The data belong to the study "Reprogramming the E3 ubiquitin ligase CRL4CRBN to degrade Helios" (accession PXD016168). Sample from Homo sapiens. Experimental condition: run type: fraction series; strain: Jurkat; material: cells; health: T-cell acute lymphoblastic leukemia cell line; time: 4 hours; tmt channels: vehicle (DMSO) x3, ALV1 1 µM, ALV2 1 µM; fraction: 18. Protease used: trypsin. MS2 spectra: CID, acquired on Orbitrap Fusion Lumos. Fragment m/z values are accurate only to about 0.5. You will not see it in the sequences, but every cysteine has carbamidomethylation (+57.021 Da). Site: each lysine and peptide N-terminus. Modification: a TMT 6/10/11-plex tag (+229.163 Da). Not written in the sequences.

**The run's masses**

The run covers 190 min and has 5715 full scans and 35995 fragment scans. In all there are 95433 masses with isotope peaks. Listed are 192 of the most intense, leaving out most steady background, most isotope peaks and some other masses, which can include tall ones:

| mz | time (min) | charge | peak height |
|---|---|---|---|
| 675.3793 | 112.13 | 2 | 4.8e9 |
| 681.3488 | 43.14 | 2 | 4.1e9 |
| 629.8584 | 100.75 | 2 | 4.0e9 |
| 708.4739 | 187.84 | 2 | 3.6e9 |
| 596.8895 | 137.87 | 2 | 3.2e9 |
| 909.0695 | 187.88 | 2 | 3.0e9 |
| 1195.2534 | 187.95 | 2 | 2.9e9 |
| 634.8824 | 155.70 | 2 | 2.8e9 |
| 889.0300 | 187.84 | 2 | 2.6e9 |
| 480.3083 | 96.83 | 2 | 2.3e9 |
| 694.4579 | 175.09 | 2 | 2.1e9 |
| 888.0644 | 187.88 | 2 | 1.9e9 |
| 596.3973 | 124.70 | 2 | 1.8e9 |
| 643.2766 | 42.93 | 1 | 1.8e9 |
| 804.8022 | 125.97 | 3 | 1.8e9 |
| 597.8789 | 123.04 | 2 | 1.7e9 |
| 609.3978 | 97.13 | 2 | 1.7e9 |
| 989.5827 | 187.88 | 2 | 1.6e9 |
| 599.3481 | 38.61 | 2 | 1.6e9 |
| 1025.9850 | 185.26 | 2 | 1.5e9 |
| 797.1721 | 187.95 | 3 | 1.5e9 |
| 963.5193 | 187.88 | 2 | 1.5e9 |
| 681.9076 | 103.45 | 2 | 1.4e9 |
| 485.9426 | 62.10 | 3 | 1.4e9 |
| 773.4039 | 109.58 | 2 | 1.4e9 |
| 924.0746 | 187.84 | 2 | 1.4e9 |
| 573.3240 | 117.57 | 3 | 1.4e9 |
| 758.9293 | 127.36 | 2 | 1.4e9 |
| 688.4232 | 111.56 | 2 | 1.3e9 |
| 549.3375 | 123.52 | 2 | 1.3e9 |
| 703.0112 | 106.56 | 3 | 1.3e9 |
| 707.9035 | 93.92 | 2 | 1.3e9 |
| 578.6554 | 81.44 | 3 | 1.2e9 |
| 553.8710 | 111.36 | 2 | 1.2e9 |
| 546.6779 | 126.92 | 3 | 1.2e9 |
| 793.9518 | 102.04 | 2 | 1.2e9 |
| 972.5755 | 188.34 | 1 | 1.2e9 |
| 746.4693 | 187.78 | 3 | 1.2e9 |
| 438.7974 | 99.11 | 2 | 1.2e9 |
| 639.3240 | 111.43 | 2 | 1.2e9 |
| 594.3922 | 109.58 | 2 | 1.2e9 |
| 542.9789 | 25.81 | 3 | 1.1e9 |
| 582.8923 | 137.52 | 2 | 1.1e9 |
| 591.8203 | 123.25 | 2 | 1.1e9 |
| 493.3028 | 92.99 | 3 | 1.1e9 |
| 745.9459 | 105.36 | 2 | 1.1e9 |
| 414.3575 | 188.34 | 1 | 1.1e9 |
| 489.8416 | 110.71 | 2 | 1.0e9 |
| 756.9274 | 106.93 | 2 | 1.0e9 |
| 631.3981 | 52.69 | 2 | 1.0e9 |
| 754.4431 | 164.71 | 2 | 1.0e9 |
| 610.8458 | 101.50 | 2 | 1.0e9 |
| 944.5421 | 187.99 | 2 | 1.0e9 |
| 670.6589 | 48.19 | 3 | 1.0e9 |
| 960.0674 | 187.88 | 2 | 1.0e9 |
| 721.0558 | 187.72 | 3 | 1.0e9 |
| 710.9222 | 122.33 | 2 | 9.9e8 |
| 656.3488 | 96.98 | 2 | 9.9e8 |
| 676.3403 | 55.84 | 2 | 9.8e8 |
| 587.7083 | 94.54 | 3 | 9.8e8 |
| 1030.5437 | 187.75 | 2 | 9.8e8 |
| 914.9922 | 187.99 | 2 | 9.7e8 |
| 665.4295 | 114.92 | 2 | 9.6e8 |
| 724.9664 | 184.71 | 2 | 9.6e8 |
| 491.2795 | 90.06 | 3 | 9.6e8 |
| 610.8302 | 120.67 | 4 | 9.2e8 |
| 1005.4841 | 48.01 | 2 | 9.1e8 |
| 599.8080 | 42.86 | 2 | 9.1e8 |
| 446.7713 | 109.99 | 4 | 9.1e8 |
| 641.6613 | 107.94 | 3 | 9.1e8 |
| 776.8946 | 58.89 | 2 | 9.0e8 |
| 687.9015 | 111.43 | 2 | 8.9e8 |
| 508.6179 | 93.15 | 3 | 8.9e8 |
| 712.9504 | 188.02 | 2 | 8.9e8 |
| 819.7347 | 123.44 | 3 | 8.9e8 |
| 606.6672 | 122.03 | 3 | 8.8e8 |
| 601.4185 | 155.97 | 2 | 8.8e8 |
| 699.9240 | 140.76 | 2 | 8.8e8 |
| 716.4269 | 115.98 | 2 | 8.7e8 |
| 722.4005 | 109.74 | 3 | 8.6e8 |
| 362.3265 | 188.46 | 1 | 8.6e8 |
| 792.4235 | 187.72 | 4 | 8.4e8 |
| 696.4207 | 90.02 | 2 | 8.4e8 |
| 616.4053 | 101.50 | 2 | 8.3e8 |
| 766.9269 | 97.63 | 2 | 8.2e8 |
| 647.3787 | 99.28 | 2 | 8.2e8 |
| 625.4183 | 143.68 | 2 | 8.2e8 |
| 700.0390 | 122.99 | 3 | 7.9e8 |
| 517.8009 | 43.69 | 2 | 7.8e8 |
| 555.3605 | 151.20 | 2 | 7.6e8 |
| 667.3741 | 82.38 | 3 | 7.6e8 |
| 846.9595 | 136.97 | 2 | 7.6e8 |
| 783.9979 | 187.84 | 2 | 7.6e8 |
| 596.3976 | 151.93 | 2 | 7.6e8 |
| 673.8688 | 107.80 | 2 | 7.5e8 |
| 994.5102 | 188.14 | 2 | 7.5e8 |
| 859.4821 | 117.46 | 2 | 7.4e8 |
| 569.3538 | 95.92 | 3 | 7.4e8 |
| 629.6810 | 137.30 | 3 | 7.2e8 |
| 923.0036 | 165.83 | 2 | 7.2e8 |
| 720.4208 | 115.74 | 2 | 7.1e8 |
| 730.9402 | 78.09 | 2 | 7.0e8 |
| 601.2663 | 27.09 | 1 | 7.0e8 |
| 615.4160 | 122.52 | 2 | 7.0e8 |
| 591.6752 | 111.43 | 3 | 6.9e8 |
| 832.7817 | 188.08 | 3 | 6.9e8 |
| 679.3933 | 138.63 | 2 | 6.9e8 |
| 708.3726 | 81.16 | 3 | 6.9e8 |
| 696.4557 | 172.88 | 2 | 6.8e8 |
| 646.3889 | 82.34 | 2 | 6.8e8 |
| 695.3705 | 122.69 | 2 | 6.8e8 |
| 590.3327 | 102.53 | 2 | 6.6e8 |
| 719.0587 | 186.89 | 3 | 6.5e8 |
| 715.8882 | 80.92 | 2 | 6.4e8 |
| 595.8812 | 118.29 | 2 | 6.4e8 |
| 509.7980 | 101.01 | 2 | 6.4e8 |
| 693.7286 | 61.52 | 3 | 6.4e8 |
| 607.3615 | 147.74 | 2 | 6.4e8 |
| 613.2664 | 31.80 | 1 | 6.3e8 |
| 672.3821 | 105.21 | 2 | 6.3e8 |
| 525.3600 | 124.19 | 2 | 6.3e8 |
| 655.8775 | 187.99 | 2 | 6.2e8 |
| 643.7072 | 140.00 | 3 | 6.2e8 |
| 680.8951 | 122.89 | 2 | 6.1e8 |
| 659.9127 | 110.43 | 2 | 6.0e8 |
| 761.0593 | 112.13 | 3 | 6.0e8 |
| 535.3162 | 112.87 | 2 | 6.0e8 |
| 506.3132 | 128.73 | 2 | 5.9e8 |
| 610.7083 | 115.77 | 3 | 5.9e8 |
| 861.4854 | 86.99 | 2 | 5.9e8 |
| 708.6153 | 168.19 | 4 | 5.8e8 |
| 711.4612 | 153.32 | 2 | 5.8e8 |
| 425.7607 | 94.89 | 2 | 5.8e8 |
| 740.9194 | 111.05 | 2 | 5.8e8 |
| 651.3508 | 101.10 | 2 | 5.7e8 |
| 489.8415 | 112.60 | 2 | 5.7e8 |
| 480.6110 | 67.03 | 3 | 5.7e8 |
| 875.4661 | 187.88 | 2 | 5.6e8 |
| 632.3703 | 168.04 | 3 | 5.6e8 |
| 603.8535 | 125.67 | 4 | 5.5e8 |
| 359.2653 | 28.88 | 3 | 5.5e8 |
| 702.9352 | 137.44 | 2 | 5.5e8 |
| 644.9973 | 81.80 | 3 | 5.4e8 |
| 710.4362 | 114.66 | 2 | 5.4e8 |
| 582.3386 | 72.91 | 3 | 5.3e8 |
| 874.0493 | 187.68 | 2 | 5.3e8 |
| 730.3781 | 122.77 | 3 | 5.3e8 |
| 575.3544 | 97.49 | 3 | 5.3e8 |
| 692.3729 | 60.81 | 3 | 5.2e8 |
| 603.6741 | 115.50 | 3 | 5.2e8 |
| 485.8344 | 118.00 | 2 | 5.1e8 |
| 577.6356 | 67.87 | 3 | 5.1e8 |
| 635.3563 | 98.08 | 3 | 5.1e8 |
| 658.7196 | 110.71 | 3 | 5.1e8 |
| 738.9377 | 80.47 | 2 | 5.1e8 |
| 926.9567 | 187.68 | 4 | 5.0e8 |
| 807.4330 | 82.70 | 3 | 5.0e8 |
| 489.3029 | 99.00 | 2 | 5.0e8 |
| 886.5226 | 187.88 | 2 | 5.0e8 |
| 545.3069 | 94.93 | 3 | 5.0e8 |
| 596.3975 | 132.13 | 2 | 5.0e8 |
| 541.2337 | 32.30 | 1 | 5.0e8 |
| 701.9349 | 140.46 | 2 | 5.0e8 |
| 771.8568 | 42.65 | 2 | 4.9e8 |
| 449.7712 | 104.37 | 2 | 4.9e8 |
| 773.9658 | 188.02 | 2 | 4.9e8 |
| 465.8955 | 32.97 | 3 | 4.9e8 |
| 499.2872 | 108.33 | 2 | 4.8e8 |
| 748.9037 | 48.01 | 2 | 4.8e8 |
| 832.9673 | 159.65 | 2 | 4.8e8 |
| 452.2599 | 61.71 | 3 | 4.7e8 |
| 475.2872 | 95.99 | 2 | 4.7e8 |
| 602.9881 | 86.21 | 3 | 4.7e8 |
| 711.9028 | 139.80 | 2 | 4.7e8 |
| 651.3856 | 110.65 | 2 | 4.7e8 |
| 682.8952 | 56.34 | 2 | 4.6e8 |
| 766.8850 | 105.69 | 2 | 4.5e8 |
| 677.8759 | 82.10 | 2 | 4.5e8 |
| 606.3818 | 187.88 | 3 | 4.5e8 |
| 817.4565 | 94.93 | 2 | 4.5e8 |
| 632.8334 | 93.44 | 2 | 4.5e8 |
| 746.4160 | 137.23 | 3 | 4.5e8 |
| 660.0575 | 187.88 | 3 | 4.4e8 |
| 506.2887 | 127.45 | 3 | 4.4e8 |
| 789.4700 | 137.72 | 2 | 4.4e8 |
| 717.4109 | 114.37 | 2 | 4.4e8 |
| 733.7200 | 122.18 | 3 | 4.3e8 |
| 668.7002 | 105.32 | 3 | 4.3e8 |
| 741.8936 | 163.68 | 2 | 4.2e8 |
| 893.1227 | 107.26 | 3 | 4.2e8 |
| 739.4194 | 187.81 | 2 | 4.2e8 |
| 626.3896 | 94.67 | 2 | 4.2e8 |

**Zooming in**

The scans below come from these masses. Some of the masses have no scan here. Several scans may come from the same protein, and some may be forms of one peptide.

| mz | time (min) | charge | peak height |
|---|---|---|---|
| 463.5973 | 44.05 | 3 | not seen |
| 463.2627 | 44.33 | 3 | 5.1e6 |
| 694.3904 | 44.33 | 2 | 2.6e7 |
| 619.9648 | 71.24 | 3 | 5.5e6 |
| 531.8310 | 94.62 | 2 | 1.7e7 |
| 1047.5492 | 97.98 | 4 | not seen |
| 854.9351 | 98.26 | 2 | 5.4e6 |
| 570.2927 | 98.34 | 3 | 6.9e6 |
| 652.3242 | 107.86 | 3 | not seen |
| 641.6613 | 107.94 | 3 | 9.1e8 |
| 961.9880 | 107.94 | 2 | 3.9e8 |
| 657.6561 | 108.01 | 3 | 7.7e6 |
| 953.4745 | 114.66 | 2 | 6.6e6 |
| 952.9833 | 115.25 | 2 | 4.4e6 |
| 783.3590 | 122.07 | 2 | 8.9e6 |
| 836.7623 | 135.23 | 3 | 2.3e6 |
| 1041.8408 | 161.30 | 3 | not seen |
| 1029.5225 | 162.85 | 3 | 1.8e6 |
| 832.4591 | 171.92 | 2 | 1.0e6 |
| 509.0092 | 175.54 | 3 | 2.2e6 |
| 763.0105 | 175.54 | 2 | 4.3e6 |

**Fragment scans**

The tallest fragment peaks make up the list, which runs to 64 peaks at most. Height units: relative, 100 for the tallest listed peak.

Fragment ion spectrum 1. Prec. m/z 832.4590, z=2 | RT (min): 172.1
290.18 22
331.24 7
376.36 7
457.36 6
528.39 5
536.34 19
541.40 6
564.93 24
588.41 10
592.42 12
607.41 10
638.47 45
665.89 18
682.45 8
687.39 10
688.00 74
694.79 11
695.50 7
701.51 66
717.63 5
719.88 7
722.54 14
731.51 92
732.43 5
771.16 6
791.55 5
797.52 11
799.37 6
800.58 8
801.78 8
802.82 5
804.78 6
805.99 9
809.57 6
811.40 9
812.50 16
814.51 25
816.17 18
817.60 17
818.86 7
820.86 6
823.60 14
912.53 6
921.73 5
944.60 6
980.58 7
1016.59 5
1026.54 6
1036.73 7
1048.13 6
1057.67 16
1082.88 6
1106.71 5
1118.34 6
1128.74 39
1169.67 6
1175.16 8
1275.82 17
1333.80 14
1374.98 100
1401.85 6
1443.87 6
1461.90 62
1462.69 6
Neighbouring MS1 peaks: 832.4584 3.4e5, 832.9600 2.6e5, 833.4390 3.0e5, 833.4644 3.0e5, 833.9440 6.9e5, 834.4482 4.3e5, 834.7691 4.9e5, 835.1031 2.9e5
Assignment: TPLSTGGTLAFVSPS
ID confidence: 0.99
Interpreted peaks: 290.18 = y3, 536.34 = y5, 607.41 = y6, 1036.73 = y11, 1333.80 = y14, 331.24 = b1, 541.40 = b3, 944.60 = b8, 1057.67 = b9, 1128.74 = b10, 1275.82 = b11, 1374.98 = b12, 1461.90 = b13, 1443.87 = b13-18, 701.51 = a5, 823.60 = precursor-18^2+

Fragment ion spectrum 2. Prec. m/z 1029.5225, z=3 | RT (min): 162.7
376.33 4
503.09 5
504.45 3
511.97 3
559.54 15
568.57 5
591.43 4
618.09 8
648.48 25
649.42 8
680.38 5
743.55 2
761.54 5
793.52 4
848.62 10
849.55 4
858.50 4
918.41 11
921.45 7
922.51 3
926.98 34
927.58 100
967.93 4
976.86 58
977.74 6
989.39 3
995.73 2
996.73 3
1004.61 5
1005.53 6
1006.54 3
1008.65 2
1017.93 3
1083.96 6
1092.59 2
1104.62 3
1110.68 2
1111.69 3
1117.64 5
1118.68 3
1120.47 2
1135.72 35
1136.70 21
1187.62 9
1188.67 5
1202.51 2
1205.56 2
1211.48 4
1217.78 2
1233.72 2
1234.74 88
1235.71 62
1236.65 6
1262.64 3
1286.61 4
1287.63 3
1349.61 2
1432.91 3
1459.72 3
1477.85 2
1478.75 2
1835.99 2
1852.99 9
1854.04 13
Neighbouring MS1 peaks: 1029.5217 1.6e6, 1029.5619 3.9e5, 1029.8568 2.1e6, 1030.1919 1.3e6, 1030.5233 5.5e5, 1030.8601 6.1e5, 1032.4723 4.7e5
Assignment: GYDDLQTIVPTCQQQDFSIGSQK
ID confidence: 0.99
Interpreted peaks: 376.33 = y1, 504.45 = y2, 591.43 = y3, 648.48 = y4, 761.54 = y5, 848.62 = y6, 995.73 = y7, 1110.68 = y8, 1852.99 = y14, 926.98 = y14^2+, 976.86 = y15^2+, 680.38 = b4, 793.52 = b5, 921.45 = b6, 1135.72 = b8, 1234.74 = b9, 618.09 = b9^2+, 1432.91 = b11, 743.55 = y5-18, 1092.59 = y8-18, 1477.85 = y11-17, 1835.99 = y14-17, 1004.61 = b7-18, 1005.53 = b7-17, 1117.64 = b8-18, 559.54 = b8-18^2+, 1217.78 = b9-17, 918.41 = y14-18^2+ or y14-17^2+, 649.42 = y4 13C, 849.55 = y6 13C, 922.51 = b6 13C, 1006.54 = b7-17 13C, 1136.70 = b8 13C, 1235.71 = b9 13C, 1478.75 = y11-17 13C

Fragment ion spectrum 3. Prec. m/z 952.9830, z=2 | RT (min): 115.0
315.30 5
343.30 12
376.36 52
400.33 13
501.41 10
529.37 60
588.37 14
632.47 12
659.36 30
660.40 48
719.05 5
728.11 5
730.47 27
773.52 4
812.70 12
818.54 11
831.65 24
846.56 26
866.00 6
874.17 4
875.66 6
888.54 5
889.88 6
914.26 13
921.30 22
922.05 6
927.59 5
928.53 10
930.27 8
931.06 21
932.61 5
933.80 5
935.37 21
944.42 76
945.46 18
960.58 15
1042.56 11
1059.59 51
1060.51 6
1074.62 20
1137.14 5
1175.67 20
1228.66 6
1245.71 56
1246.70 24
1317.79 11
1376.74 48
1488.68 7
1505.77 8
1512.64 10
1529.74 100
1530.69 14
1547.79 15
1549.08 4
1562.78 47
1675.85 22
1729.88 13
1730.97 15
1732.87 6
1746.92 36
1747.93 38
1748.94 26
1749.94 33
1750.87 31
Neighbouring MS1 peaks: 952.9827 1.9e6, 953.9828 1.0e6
Assignment: LGEMWNNTAADD(-18.01)K
ID confidence: 0.45
Alternative assignments: LGEMWNNTAAD(-18.01)DK (0.45)
Interpreted peaks, assuming the first: 376.36 = y1, 588.37 = y3, 659.36 = y4, 730.47 = y5, 831.65 = y6, 1059.59 = y8, 1245.71 = y9, 1376.74 = y10, 1505.77 = y11, 1562.78 = y12, 343.30 = b1, 400.33 = b2, 529.37 = b3, 660.40 = b4, 846.56 = b5, 960.58 = b6, 1074.62 = b7, 1175.67 = b8, 1246.70 = b9, 1317.79 = b10, 1529.74 = b12, 927.59 = y7-18, 928.53 = y7-17, 1042.56 = y8-17, 1488.68 = y11-17, 315.30 = a1, 501.41 = a3, 632.47 = a4, 818.54 = a5, 932.61 = a6, 944.42 = precursor-18^2+, 1060.51 = y8 13C, 1530.69 = b12 13C

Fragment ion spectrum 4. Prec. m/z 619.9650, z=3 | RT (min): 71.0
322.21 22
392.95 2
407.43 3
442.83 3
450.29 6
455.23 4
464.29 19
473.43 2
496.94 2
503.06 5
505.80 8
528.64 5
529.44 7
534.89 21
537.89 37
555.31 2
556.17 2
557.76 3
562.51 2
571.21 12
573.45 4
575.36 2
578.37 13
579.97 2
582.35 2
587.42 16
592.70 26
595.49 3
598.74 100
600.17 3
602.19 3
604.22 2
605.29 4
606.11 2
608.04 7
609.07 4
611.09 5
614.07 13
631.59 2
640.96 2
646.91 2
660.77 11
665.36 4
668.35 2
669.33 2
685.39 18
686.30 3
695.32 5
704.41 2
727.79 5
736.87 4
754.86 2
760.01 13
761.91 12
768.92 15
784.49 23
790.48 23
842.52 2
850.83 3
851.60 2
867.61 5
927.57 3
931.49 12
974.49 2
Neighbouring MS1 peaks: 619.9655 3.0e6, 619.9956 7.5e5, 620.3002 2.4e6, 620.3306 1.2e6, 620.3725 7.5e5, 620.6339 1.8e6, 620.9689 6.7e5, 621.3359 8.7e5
Assignment: QGYPDHM(+15.99)VFSEFR
ID confidence: 0.99
Interpreted peaks: 322.21 = y2, 685.39 = y5, 784.49 = y6, 931.49 = y7, 534.89 = y8^2+, 592.70 = y9^2+, 640.96 = y10^2+, 578.37 = b3, 790.48 = b5, 927.57 = b6, 464.29 = b6^2+, 537.89 = b7^2+, 587.42 = b8^2+, 660.77 = b9^2+, 704.41 = b10^2+, 768.92 = b11^2+, 760.01 = b11-18^2+, 614.07 = precursor-18^3+, 686.30 = y5 13C

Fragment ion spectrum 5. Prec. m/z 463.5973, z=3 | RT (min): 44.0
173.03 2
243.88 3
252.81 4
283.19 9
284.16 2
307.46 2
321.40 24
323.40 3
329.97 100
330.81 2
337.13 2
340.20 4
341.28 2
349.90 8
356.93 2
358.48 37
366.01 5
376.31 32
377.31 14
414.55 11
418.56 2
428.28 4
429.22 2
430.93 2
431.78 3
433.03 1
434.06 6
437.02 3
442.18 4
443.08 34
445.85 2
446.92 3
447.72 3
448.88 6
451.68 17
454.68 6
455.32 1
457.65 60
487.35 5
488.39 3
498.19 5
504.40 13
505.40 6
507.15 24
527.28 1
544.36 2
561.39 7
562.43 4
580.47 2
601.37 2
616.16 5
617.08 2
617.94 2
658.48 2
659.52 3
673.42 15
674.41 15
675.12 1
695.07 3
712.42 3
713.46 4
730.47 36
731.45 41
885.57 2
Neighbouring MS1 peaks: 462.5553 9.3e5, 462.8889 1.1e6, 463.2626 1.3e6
Assignment: QEWGPGQK picked at isotope +1
ID confidence: 0.99
Interpreted peaks: 376.31 = y1, 504.40 = y2, 252.81 = y2^2+, 561.39 = y3, 658.48 = y4, 329.97 = y4^2+, 358.48 = y5^2+, 451.68 = y6^2+, 673.42 = b3, 730.47 = b4, 414.55 = b5^2+, 443.08 = b6^2+, 321.40 = y4-17^2+, 349.90 = y5-17^2+, 712.42 = b4-18, 507.15 = b7^2+ or y7-18^2+, 457.65 = precursor-18^3+, 505.40 = y2 13C, 562.43 = y3 13C

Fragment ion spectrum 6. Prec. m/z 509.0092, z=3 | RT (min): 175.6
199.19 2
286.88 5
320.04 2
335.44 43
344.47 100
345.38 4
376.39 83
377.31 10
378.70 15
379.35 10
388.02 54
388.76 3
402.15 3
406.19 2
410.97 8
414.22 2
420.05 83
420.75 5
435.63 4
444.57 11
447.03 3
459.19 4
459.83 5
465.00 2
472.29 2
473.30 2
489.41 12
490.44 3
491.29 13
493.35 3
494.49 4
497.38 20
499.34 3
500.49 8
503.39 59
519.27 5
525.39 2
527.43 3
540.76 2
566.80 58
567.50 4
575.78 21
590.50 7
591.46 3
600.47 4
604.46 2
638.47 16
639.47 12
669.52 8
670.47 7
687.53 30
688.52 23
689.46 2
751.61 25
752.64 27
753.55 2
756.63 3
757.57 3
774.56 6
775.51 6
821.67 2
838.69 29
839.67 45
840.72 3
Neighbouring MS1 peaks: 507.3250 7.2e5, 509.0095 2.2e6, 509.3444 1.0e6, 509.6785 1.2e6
Assignment: VPVLISPTLK
ID confidence: 0.99
Interpreted peaks: 489.41 = y2, 590.50 = y3, 687.53 = y4, 344.47 = y4^2+, 774.56 = y5, 388.02 = y5^2+, 444.57 = y6^2+, 525.39 = b3, 638.47 = b4, 751.61 = b5, 838.69 = b6, 420.05 = b6^2+, 575.78 = b9^2+, 669.52 = y4-18, 497.38 = a3, 376.39 = y1 or b5^2+, 503.39 = precursor-18^3+, 490.44 = y2 13C, 591.46 = y3 13C

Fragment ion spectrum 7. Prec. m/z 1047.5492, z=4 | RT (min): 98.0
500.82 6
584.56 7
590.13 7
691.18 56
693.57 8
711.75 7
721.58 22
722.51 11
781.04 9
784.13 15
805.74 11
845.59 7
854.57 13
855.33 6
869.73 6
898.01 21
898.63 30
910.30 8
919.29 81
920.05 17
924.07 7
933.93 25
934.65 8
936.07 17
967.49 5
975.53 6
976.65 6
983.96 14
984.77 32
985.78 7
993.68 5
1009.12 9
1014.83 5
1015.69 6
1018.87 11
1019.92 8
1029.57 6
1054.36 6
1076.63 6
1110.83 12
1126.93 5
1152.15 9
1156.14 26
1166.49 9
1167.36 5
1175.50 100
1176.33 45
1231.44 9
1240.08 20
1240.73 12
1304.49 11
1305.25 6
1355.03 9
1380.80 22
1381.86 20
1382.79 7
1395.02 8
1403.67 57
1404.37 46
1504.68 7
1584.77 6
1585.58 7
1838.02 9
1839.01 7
Assignment: LLQHPSICSDPTEEPTALTAGQSTSETQ(+0.98)EGGKK picked at isotope +1
ID confidence: 0.40
Alternative assignments: LLQHPSICSDPTEEPTALTAGQSTSETQEGGKK picked at isotope +2 (0.35); LLQHPSICSDPTEEPTALTAGQ(+0.98)STSETQEGGKK picked at isotope +1 (0.10)
Interpreted peaks, assuming the first: 898.63 = y13^2+, 984.77 = y15^2+, 1076.63 = y17^2+, 1175.50 = y19^2+, 1240.08 = y20^2+, 1403.67 = y23^2+, 1584.77 = y26^2+, 1156.14 = y29^3+, 584.56 = b3, 721.58 = b4, 1018.87 = b7, 590.13 = b8^2+, 1380.80 = b10, 691.18 = b10^2+, 854.57 = b13^2+, 919.29 = b14^2+, 967.49 = b15^2+, 1231.44 = y20-18^2+, 1395.02 = y23-18^2+, 1009.12 = b16-18^2+, 693.57 = a4, 722.51 = b4 13C, 1019.92 = b7 13C, 1381.86 = b10 13C

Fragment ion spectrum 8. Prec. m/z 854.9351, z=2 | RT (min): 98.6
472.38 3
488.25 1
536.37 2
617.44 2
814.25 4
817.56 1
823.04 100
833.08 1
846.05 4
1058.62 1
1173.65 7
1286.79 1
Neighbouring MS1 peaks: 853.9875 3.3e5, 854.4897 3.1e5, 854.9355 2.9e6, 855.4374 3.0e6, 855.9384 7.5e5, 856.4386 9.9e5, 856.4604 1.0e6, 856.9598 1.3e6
Assignment: EEELSLQDITM(+15.99)R
ID confidence: 0.90
Interpreted peaks: 536.37 = y4, 488.25 = b2, 617.44 = b3, 817.56 = b5, 1058.62 = b7, 1173.65 = b8, 1286.79 = b9, 846.05 = precursor-18^2+

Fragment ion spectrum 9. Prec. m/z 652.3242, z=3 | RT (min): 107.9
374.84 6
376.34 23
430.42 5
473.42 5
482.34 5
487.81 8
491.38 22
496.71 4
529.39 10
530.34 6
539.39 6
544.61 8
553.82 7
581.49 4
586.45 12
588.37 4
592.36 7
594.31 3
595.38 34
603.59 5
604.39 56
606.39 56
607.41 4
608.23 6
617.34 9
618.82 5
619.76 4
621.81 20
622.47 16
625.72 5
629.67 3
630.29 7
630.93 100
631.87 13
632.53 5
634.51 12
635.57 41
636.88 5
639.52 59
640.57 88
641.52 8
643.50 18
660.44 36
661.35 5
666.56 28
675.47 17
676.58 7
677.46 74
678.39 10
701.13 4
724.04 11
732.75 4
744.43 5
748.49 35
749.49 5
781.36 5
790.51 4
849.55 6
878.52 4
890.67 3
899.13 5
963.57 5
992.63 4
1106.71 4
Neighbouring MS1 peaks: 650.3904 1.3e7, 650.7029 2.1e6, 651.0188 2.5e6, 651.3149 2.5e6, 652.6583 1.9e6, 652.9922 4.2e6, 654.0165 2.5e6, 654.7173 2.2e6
Assignment: LGEMW(+31.99)NNTAADDK
ID confidence: 0.85
Interpreted peaks: 376.34 = y1, 491.38 = y2, 606.39 = y3, 677.46 = y4, 748.49 = y5, 849.55 = y6, 963.57 = y7, 482.34 = y7^2+, 539.39 = y8^2+, 529.39 = b3, 660.44 = b4, 878.52 = b5, 992.63 = b6, 1106.71 = b7, 553.82 = b7^2+, 604.39 = b8^2+, 675.47 = b10^2+, 790.51 = b12^2+, 588.37 = y3-18, 487.81 = b6-18^2+, 595.38 = b8-18^2+, 630.93 = b9-18^2+, 666.56 = b10-18^2+, 724.04 = b11-18^2+, 639.52 = y9-18^2+ or b9^2+, 607.41 = y3 13C, 661.35 = b4 13C, 678.39 = y4 13C, 749.49 = y5 13C

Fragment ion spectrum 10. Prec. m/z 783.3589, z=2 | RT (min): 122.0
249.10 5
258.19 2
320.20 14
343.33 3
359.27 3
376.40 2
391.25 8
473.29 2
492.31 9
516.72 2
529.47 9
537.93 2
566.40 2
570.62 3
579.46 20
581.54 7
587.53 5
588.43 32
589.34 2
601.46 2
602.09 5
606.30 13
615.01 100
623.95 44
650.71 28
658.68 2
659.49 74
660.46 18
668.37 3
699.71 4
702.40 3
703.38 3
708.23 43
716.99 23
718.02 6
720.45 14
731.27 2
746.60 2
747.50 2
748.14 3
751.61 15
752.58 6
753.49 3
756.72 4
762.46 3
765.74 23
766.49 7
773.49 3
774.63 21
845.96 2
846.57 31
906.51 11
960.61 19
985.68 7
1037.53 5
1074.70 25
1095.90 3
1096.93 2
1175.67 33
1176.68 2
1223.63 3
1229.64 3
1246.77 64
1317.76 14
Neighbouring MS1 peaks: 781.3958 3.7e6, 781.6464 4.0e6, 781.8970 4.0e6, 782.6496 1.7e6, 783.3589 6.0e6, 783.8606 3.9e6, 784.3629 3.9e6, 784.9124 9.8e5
Assignment: LGEMWNNTAADD
ID confidence: 0.99
Interpreted peaks: 249.10 = y2, 320.20 = y3, 391.25 = y4, 492.31 = y5, 606.30 = y6, 720.45 = y7, 906.51 = y8, 1037.53 = y9, 1223.63 = y11, 343.33 = b1, 529.47 = b3, 660.46 = b4, 846.57 = b5, 960.61 = b6, 1074.70 = b7, 1175.67 = b8, 1246.77 = b9, 1317.76 = b10, 702.40 = y7-18, 703.38 = y7-17, 1229.64 = b9-17, 774.63 = precursor-18^2+, 1176.68 = b8 13C

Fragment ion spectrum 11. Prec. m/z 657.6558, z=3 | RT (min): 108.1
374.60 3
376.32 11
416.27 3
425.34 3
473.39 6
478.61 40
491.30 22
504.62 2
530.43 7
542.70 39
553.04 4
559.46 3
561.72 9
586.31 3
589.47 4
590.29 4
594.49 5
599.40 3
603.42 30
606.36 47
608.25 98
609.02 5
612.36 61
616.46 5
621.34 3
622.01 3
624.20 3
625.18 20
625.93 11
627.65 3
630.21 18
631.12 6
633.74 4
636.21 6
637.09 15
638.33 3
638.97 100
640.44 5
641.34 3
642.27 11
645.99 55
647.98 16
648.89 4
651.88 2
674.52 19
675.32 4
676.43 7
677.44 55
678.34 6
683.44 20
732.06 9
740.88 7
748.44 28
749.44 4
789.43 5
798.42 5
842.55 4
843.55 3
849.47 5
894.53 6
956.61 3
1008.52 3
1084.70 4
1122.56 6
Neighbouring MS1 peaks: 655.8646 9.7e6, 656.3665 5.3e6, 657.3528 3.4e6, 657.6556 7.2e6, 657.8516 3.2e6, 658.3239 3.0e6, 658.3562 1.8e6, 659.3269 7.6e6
Relative to scan 9, this peptide measures about 15.99 Da heavier. Recurring here: that scan's y1, y2, y3, y4, y5 and y6. Shifted by that mass, divided by the ion's charge: that scan's b4 to 676.43, b5 to 894.53, b6 to 1008.52, b7 to 1122.56, b7^2+ to 561.72.
Assignment: LGEM(+15.99)W(+31.99)NNTAADDK
ID confidence: 0.90
Interpreted peaks: 376.32 = y1, 491.30 = y2, 606.36 = y3, 677.44 = y4, 748.44 = y5, 849.47 = y6, 425.34 = y6^2+, 676.43 = b4, 894.53 = b5, 1008.52 = b6, 1122.56 = b7, 561.72 = b7^2+, 612.36 = b8^2+, 647.98 = b9^2+, 683.44 = b10^2+, 740.88 = b11^2+, 798.42 = b12^2+, 603.42 = b8-18^2+, 638.97 = b9-18^2+, 674.52 = b10-18^2+, 732.06 = b11-18^2+, 678.34 = y4 13C, 749.44 = y5 13C

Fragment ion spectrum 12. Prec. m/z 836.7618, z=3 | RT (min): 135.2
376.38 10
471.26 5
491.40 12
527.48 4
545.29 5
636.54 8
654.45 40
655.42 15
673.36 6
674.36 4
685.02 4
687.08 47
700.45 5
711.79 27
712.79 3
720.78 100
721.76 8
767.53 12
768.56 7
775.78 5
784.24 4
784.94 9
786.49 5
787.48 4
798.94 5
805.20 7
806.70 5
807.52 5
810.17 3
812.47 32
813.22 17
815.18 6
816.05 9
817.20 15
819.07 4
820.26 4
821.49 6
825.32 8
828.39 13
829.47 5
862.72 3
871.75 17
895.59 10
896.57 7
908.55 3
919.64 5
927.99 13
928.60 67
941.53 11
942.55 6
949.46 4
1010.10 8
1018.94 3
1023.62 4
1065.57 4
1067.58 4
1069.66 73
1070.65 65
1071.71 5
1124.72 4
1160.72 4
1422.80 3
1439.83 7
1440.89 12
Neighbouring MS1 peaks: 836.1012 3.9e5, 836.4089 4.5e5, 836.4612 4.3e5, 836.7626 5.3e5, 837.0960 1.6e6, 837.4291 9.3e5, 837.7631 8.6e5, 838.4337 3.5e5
Assignment: CFYQLQPAM(+15.99)TQQIYDK
ID confidence: 0.99
Interpreted peaks: 376.38 = y1, 491.40 = y2, 654.45 = y3, 767.53 = y4, 895.59 = y5, 1023.62 = y6, 1124.72 = y7, 1439.83 = y10, 720.78 = y10^2+, 700.45 = b3, 828.39 = b4, 941.53 = b5, 1069.66 = b6, 807.52 = b11^2+, 871.75 = b12^2+, 927.99 = b13^2+, 1422.80 = y10-17, 655.42 = y3 13C, 768.56 = y4 13C, 829.47 = b4 13C, 896.57 = y5 13C, 942.55 = b5 13C

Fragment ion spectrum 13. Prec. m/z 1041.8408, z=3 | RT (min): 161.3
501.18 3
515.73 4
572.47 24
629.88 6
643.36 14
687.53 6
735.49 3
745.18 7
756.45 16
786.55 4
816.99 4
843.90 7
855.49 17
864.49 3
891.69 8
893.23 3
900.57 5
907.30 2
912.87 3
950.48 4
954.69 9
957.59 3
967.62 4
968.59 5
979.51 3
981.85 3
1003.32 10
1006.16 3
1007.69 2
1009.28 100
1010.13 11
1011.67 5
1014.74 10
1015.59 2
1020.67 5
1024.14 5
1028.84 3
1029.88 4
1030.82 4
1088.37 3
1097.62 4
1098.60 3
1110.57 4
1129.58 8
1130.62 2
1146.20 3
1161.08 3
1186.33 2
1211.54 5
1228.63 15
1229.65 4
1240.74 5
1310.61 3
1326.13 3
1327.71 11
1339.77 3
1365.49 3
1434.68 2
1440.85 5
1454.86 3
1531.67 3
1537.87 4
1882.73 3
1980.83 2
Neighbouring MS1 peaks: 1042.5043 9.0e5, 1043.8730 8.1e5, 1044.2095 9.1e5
Assignment: GGEFDEFVNDDT(+79.97)DDDLPISKK
ID confidence: 0.98
Interpreted peaks: 572.47 = y6^2+, 629.88 = y7^2+, 687.53 = y8^2+, 745.18 = y9^2+, 893.23 = y11^2+, 950.48 = y12^2+, 1007.69 = y13^2+, 735.49 = b5, 864.49 = b6, 1110.57 = b8, 1339.77 = b10, 1980.83 = b15, 1240.74 = y7-18, 786.55 = y10-98^2+, 843.90 = y11-98^2+, 1146.20 = y16-98^2+, 1882.73 = b15-98, 981.85 = b15-18^2+, 1009.28 = precursor-98^3+

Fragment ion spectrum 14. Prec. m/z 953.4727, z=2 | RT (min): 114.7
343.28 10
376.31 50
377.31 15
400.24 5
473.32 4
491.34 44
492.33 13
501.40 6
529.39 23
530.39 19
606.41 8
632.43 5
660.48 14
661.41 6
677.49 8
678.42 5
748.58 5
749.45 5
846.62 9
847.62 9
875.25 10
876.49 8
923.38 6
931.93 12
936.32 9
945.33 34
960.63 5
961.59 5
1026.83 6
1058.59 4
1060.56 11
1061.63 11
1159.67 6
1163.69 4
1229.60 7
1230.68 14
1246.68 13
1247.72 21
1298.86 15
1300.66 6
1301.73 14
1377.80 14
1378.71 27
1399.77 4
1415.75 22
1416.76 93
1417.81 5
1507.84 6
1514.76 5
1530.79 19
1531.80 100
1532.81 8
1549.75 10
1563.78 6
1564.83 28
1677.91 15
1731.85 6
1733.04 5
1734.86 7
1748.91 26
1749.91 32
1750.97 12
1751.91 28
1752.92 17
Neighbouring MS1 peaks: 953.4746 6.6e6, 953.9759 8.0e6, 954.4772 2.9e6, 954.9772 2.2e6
Compared with scan 9, this peptide measures about 49.02 Da lighter. Shared peaks include scan 9's b3, b4, y1, y2, y3, y4 and y5.
Assignment: LGEMWNN(-17.03)TAADDK
ID confidence: 0.55
Alternative assignments: LGEMWN(-17.03)NTAADDK (0.20)
Interpreted peaks, assuming the first: 376.31 = y1, 491.34 = y2, 606.41 = y3, 677.49 = y4, 748.58 = y5, 1060.56 = y8, 1246.68 = y9, 1377.80 = y10, 1563.78 = y12, 343.28 = b1, 400.24 = b2, 529.39 = b3, 660.48 = b4, 846.62 = b5, 960.63 = b6, 1300.66 = b10, 1415.75 = b11, 1530.79 = b12, 473.32 = y2-18, 501.40 = a3, 632.43 = a4, 377.31 = y1 13C, 492.33 = y2 13C, 661.41 = b4 13C

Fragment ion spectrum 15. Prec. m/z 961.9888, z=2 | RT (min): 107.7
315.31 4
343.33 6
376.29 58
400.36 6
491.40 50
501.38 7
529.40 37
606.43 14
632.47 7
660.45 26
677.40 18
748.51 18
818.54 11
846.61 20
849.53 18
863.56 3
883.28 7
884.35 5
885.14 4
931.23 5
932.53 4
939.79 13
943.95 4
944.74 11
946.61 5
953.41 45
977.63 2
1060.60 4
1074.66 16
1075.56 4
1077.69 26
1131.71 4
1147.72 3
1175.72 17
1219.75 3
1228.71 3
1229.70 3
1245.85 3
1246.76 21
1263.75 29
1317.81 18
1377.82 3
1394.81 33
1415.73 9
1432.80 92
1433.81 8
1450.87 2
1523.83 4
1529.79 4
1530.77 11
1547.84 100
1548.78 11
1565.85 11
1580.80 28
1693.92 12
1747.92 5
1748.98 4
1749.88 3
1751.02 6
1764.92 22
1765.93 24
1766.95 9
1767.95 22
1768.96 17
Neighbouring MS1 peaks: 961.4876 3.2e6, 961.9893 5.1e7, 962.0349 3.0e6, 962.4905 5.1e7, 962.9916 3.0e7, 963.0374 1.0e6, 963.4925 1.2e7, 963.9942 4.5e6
Against scan 9, this peptide measures about 31.99 Da lighter. Recurring here: scan 9's b3, b4, y1, y2, y3, y4, y5 and y6. Moved by the same mass: that scan's b5 to 846.61, b7 to 1074.66.
Assignment: LGEMWNNTAADDK
ID confidence: 0.99
Interpreted peaks: 376.29 = y1, 491.40 = y2, 606.43 = y3, 677.40 = y4, 748.51 = y5, 849.53 = y6, 1077.69 = y8, 1263.75 = y9, 1394.81 = y10, 1523.83 = y11, 1580.80 = y12, 343.33 = b1, 400.36 = b2, 529.40 = b3, 660.45 = b4, 846.61 = b5, 1074.66 = b7, 1175.72 = b8, 1246.76 = b9, 1317.81 = b10, 1432.80 = b11, 1547.84 = b12, 946.61 = y7-17, 1060.60 = y8-17, 1245.85 = y9-18, 1377.82 = y10-17, 1228.71 = b9-18, 1415.73 = b11-17, 1529.79 = b12-18, 1530.77 = b12-17, 315.31 = a1, 501.38 = a3, 818.54 = a5, 932.53 = a6, 1147.72 = a8, 953.41 = precursor-18^2+, 1075.56 = b7 13C, 1433.81 = b11 13C, 1548.78 = b12 13C

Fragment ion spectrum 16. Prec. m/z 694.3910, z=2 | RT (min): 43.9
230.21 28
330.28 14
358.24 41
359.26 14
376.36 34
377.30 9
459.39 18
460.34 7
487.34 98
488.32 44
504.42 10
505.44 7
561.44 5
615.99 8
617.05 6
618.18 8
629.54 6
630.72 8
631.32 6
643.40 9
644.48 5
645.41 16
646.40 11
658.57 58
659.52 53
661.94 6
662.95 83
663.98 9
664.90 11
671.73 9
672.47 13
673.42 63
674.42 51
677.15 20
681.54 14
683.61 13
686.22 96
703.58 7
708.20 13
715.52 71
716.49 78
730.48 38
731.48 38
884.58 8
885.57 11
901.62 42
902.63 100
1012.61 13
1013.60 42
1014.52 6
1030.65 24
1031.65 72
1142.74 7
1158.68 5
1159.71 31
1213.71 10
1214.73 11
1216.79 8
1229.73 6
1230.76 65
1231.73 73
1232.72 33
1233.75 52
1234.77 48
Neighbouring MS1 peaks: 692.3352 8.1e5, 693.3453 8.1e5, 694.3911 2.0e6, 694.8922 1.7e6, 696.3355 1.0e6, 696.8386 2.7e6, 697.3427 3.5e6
Assignment: QEWGPGQK
ID confidence: 0.99
Interpreted peaks: 376.36 = y1, 504.42 = y2, 561.44 = y3, 658.57 = y4, 715.52 = y5, 901.62 = y6, 1030.65 = y7, 487.34 = b2, 673.42 = b3, 730.48 = b4, 1012.61 = b7, 330.28 = a1, 459.39 = a2, 645.41 = a3, 377.30 = y1 13C

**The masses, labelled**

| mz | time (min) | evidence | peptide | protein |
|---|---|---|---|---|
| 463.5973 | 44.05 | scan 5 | QEWGPGQK picked at isotope +1 | CTR9 |
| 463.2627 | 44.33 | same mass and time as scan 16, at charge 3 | QEWGPGQK | CTR9 |
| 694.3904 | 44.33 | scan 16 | QEWGPGQK | CTR9 |
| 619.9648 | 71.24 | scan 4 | QGYPDHM(+15.99)VFSEFR | MYO18A |
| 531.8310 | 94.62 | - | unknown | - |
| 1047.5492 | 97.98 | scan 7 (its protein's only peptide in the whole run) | LLQHPSICSDPTEEPTALTAGQSTSETQ(+0.98)EGGKK picked at isotope +1 (uncertain) | ABL2 (rests on one peptide) |
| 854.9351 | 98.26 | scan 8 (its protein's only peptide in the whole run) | EEELSLQDITM(+15.99)R | WASF1 (rests on one peptide) |
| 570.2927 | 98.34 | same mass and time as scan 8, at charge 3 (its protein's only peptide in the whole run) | EEELSLQDITM(+15.99)R | WASF1 (rests on one peptide) |
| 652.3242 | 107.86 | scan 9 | LGEMW(+31.99)NNTAADDK | HMGB1 (or a close relative) |
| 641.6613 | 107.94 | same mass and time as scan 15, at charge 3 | LGEMWNNTAADDK | HMGB1 (or a close relative) |
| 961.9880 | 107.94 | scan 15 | LGEMWNNTAADDK | HMGB1 (or a close relative) |
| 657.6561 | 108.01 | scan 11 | LGEM(+15.99)W(+31.99)NNTAADDK | HMGB1 (or a close relative) |
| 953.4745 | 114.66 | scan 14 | LGEMWNN(-17.03)TAADDK (uncertain) | HMGB1 (or a close relative), if the peptide is right |
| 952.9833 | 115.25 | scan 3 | LGEMWNNTAADD(-18.01)K (site uncertain) | HMGB1 (or a close relative) |
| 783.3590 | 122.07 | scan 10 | LGEMWNNTAADD | HMGB1 (or a close relative) |
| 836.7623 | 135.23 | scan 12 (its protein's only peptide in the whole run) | CFYQLQPAM(+15.99)TQQIYDK | PMF1 (rests on one peptide) |
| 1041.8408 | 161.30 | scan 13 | GGEFDEFVNDDT(+79.97)DDDLPISKK | CTR9 |
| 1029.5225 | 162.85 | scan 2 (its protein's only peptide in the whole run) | GYDDLQTIVPTCQQQDFSIGSQK | MLX (rests on one peptide) |
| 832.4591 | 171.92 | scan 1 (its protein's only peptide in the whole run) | TPLSTGGTLAFVSPS | GATAD2A (rests on one peptide) |
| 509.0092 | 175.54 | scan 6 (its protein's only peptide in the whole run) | VPVLISPTLK | ABL2 (rests on one peptide) |
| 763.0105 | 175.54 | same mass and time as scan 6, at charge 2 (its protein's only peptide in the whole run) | VPVLISPTLK | ABL2 (rests on one peptide) |

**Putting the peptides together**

- Scans 3, 9, 10, 11 and 15: 2 peptides of High mobility group protein B1 (HMGB1, P09429). These scans cover residues 129-141 of its 215 residues. Each could also come from a close relative. Scan 14 may belong here too.
- Scans 5, 13 and 16: 2 peptides of RNA polymerase-associated protein CTR9 homolog (CTR9, Q6PD62). These scans cover residues 579-586 and 914-934 of its 1173 residues.
- Scans 6 and 7: 2 peptides of Tyrosine-protein kinase ABL2 (ABL2, P42684). These scans cover residues 931-940 and 992-1024 of its 1182 residues.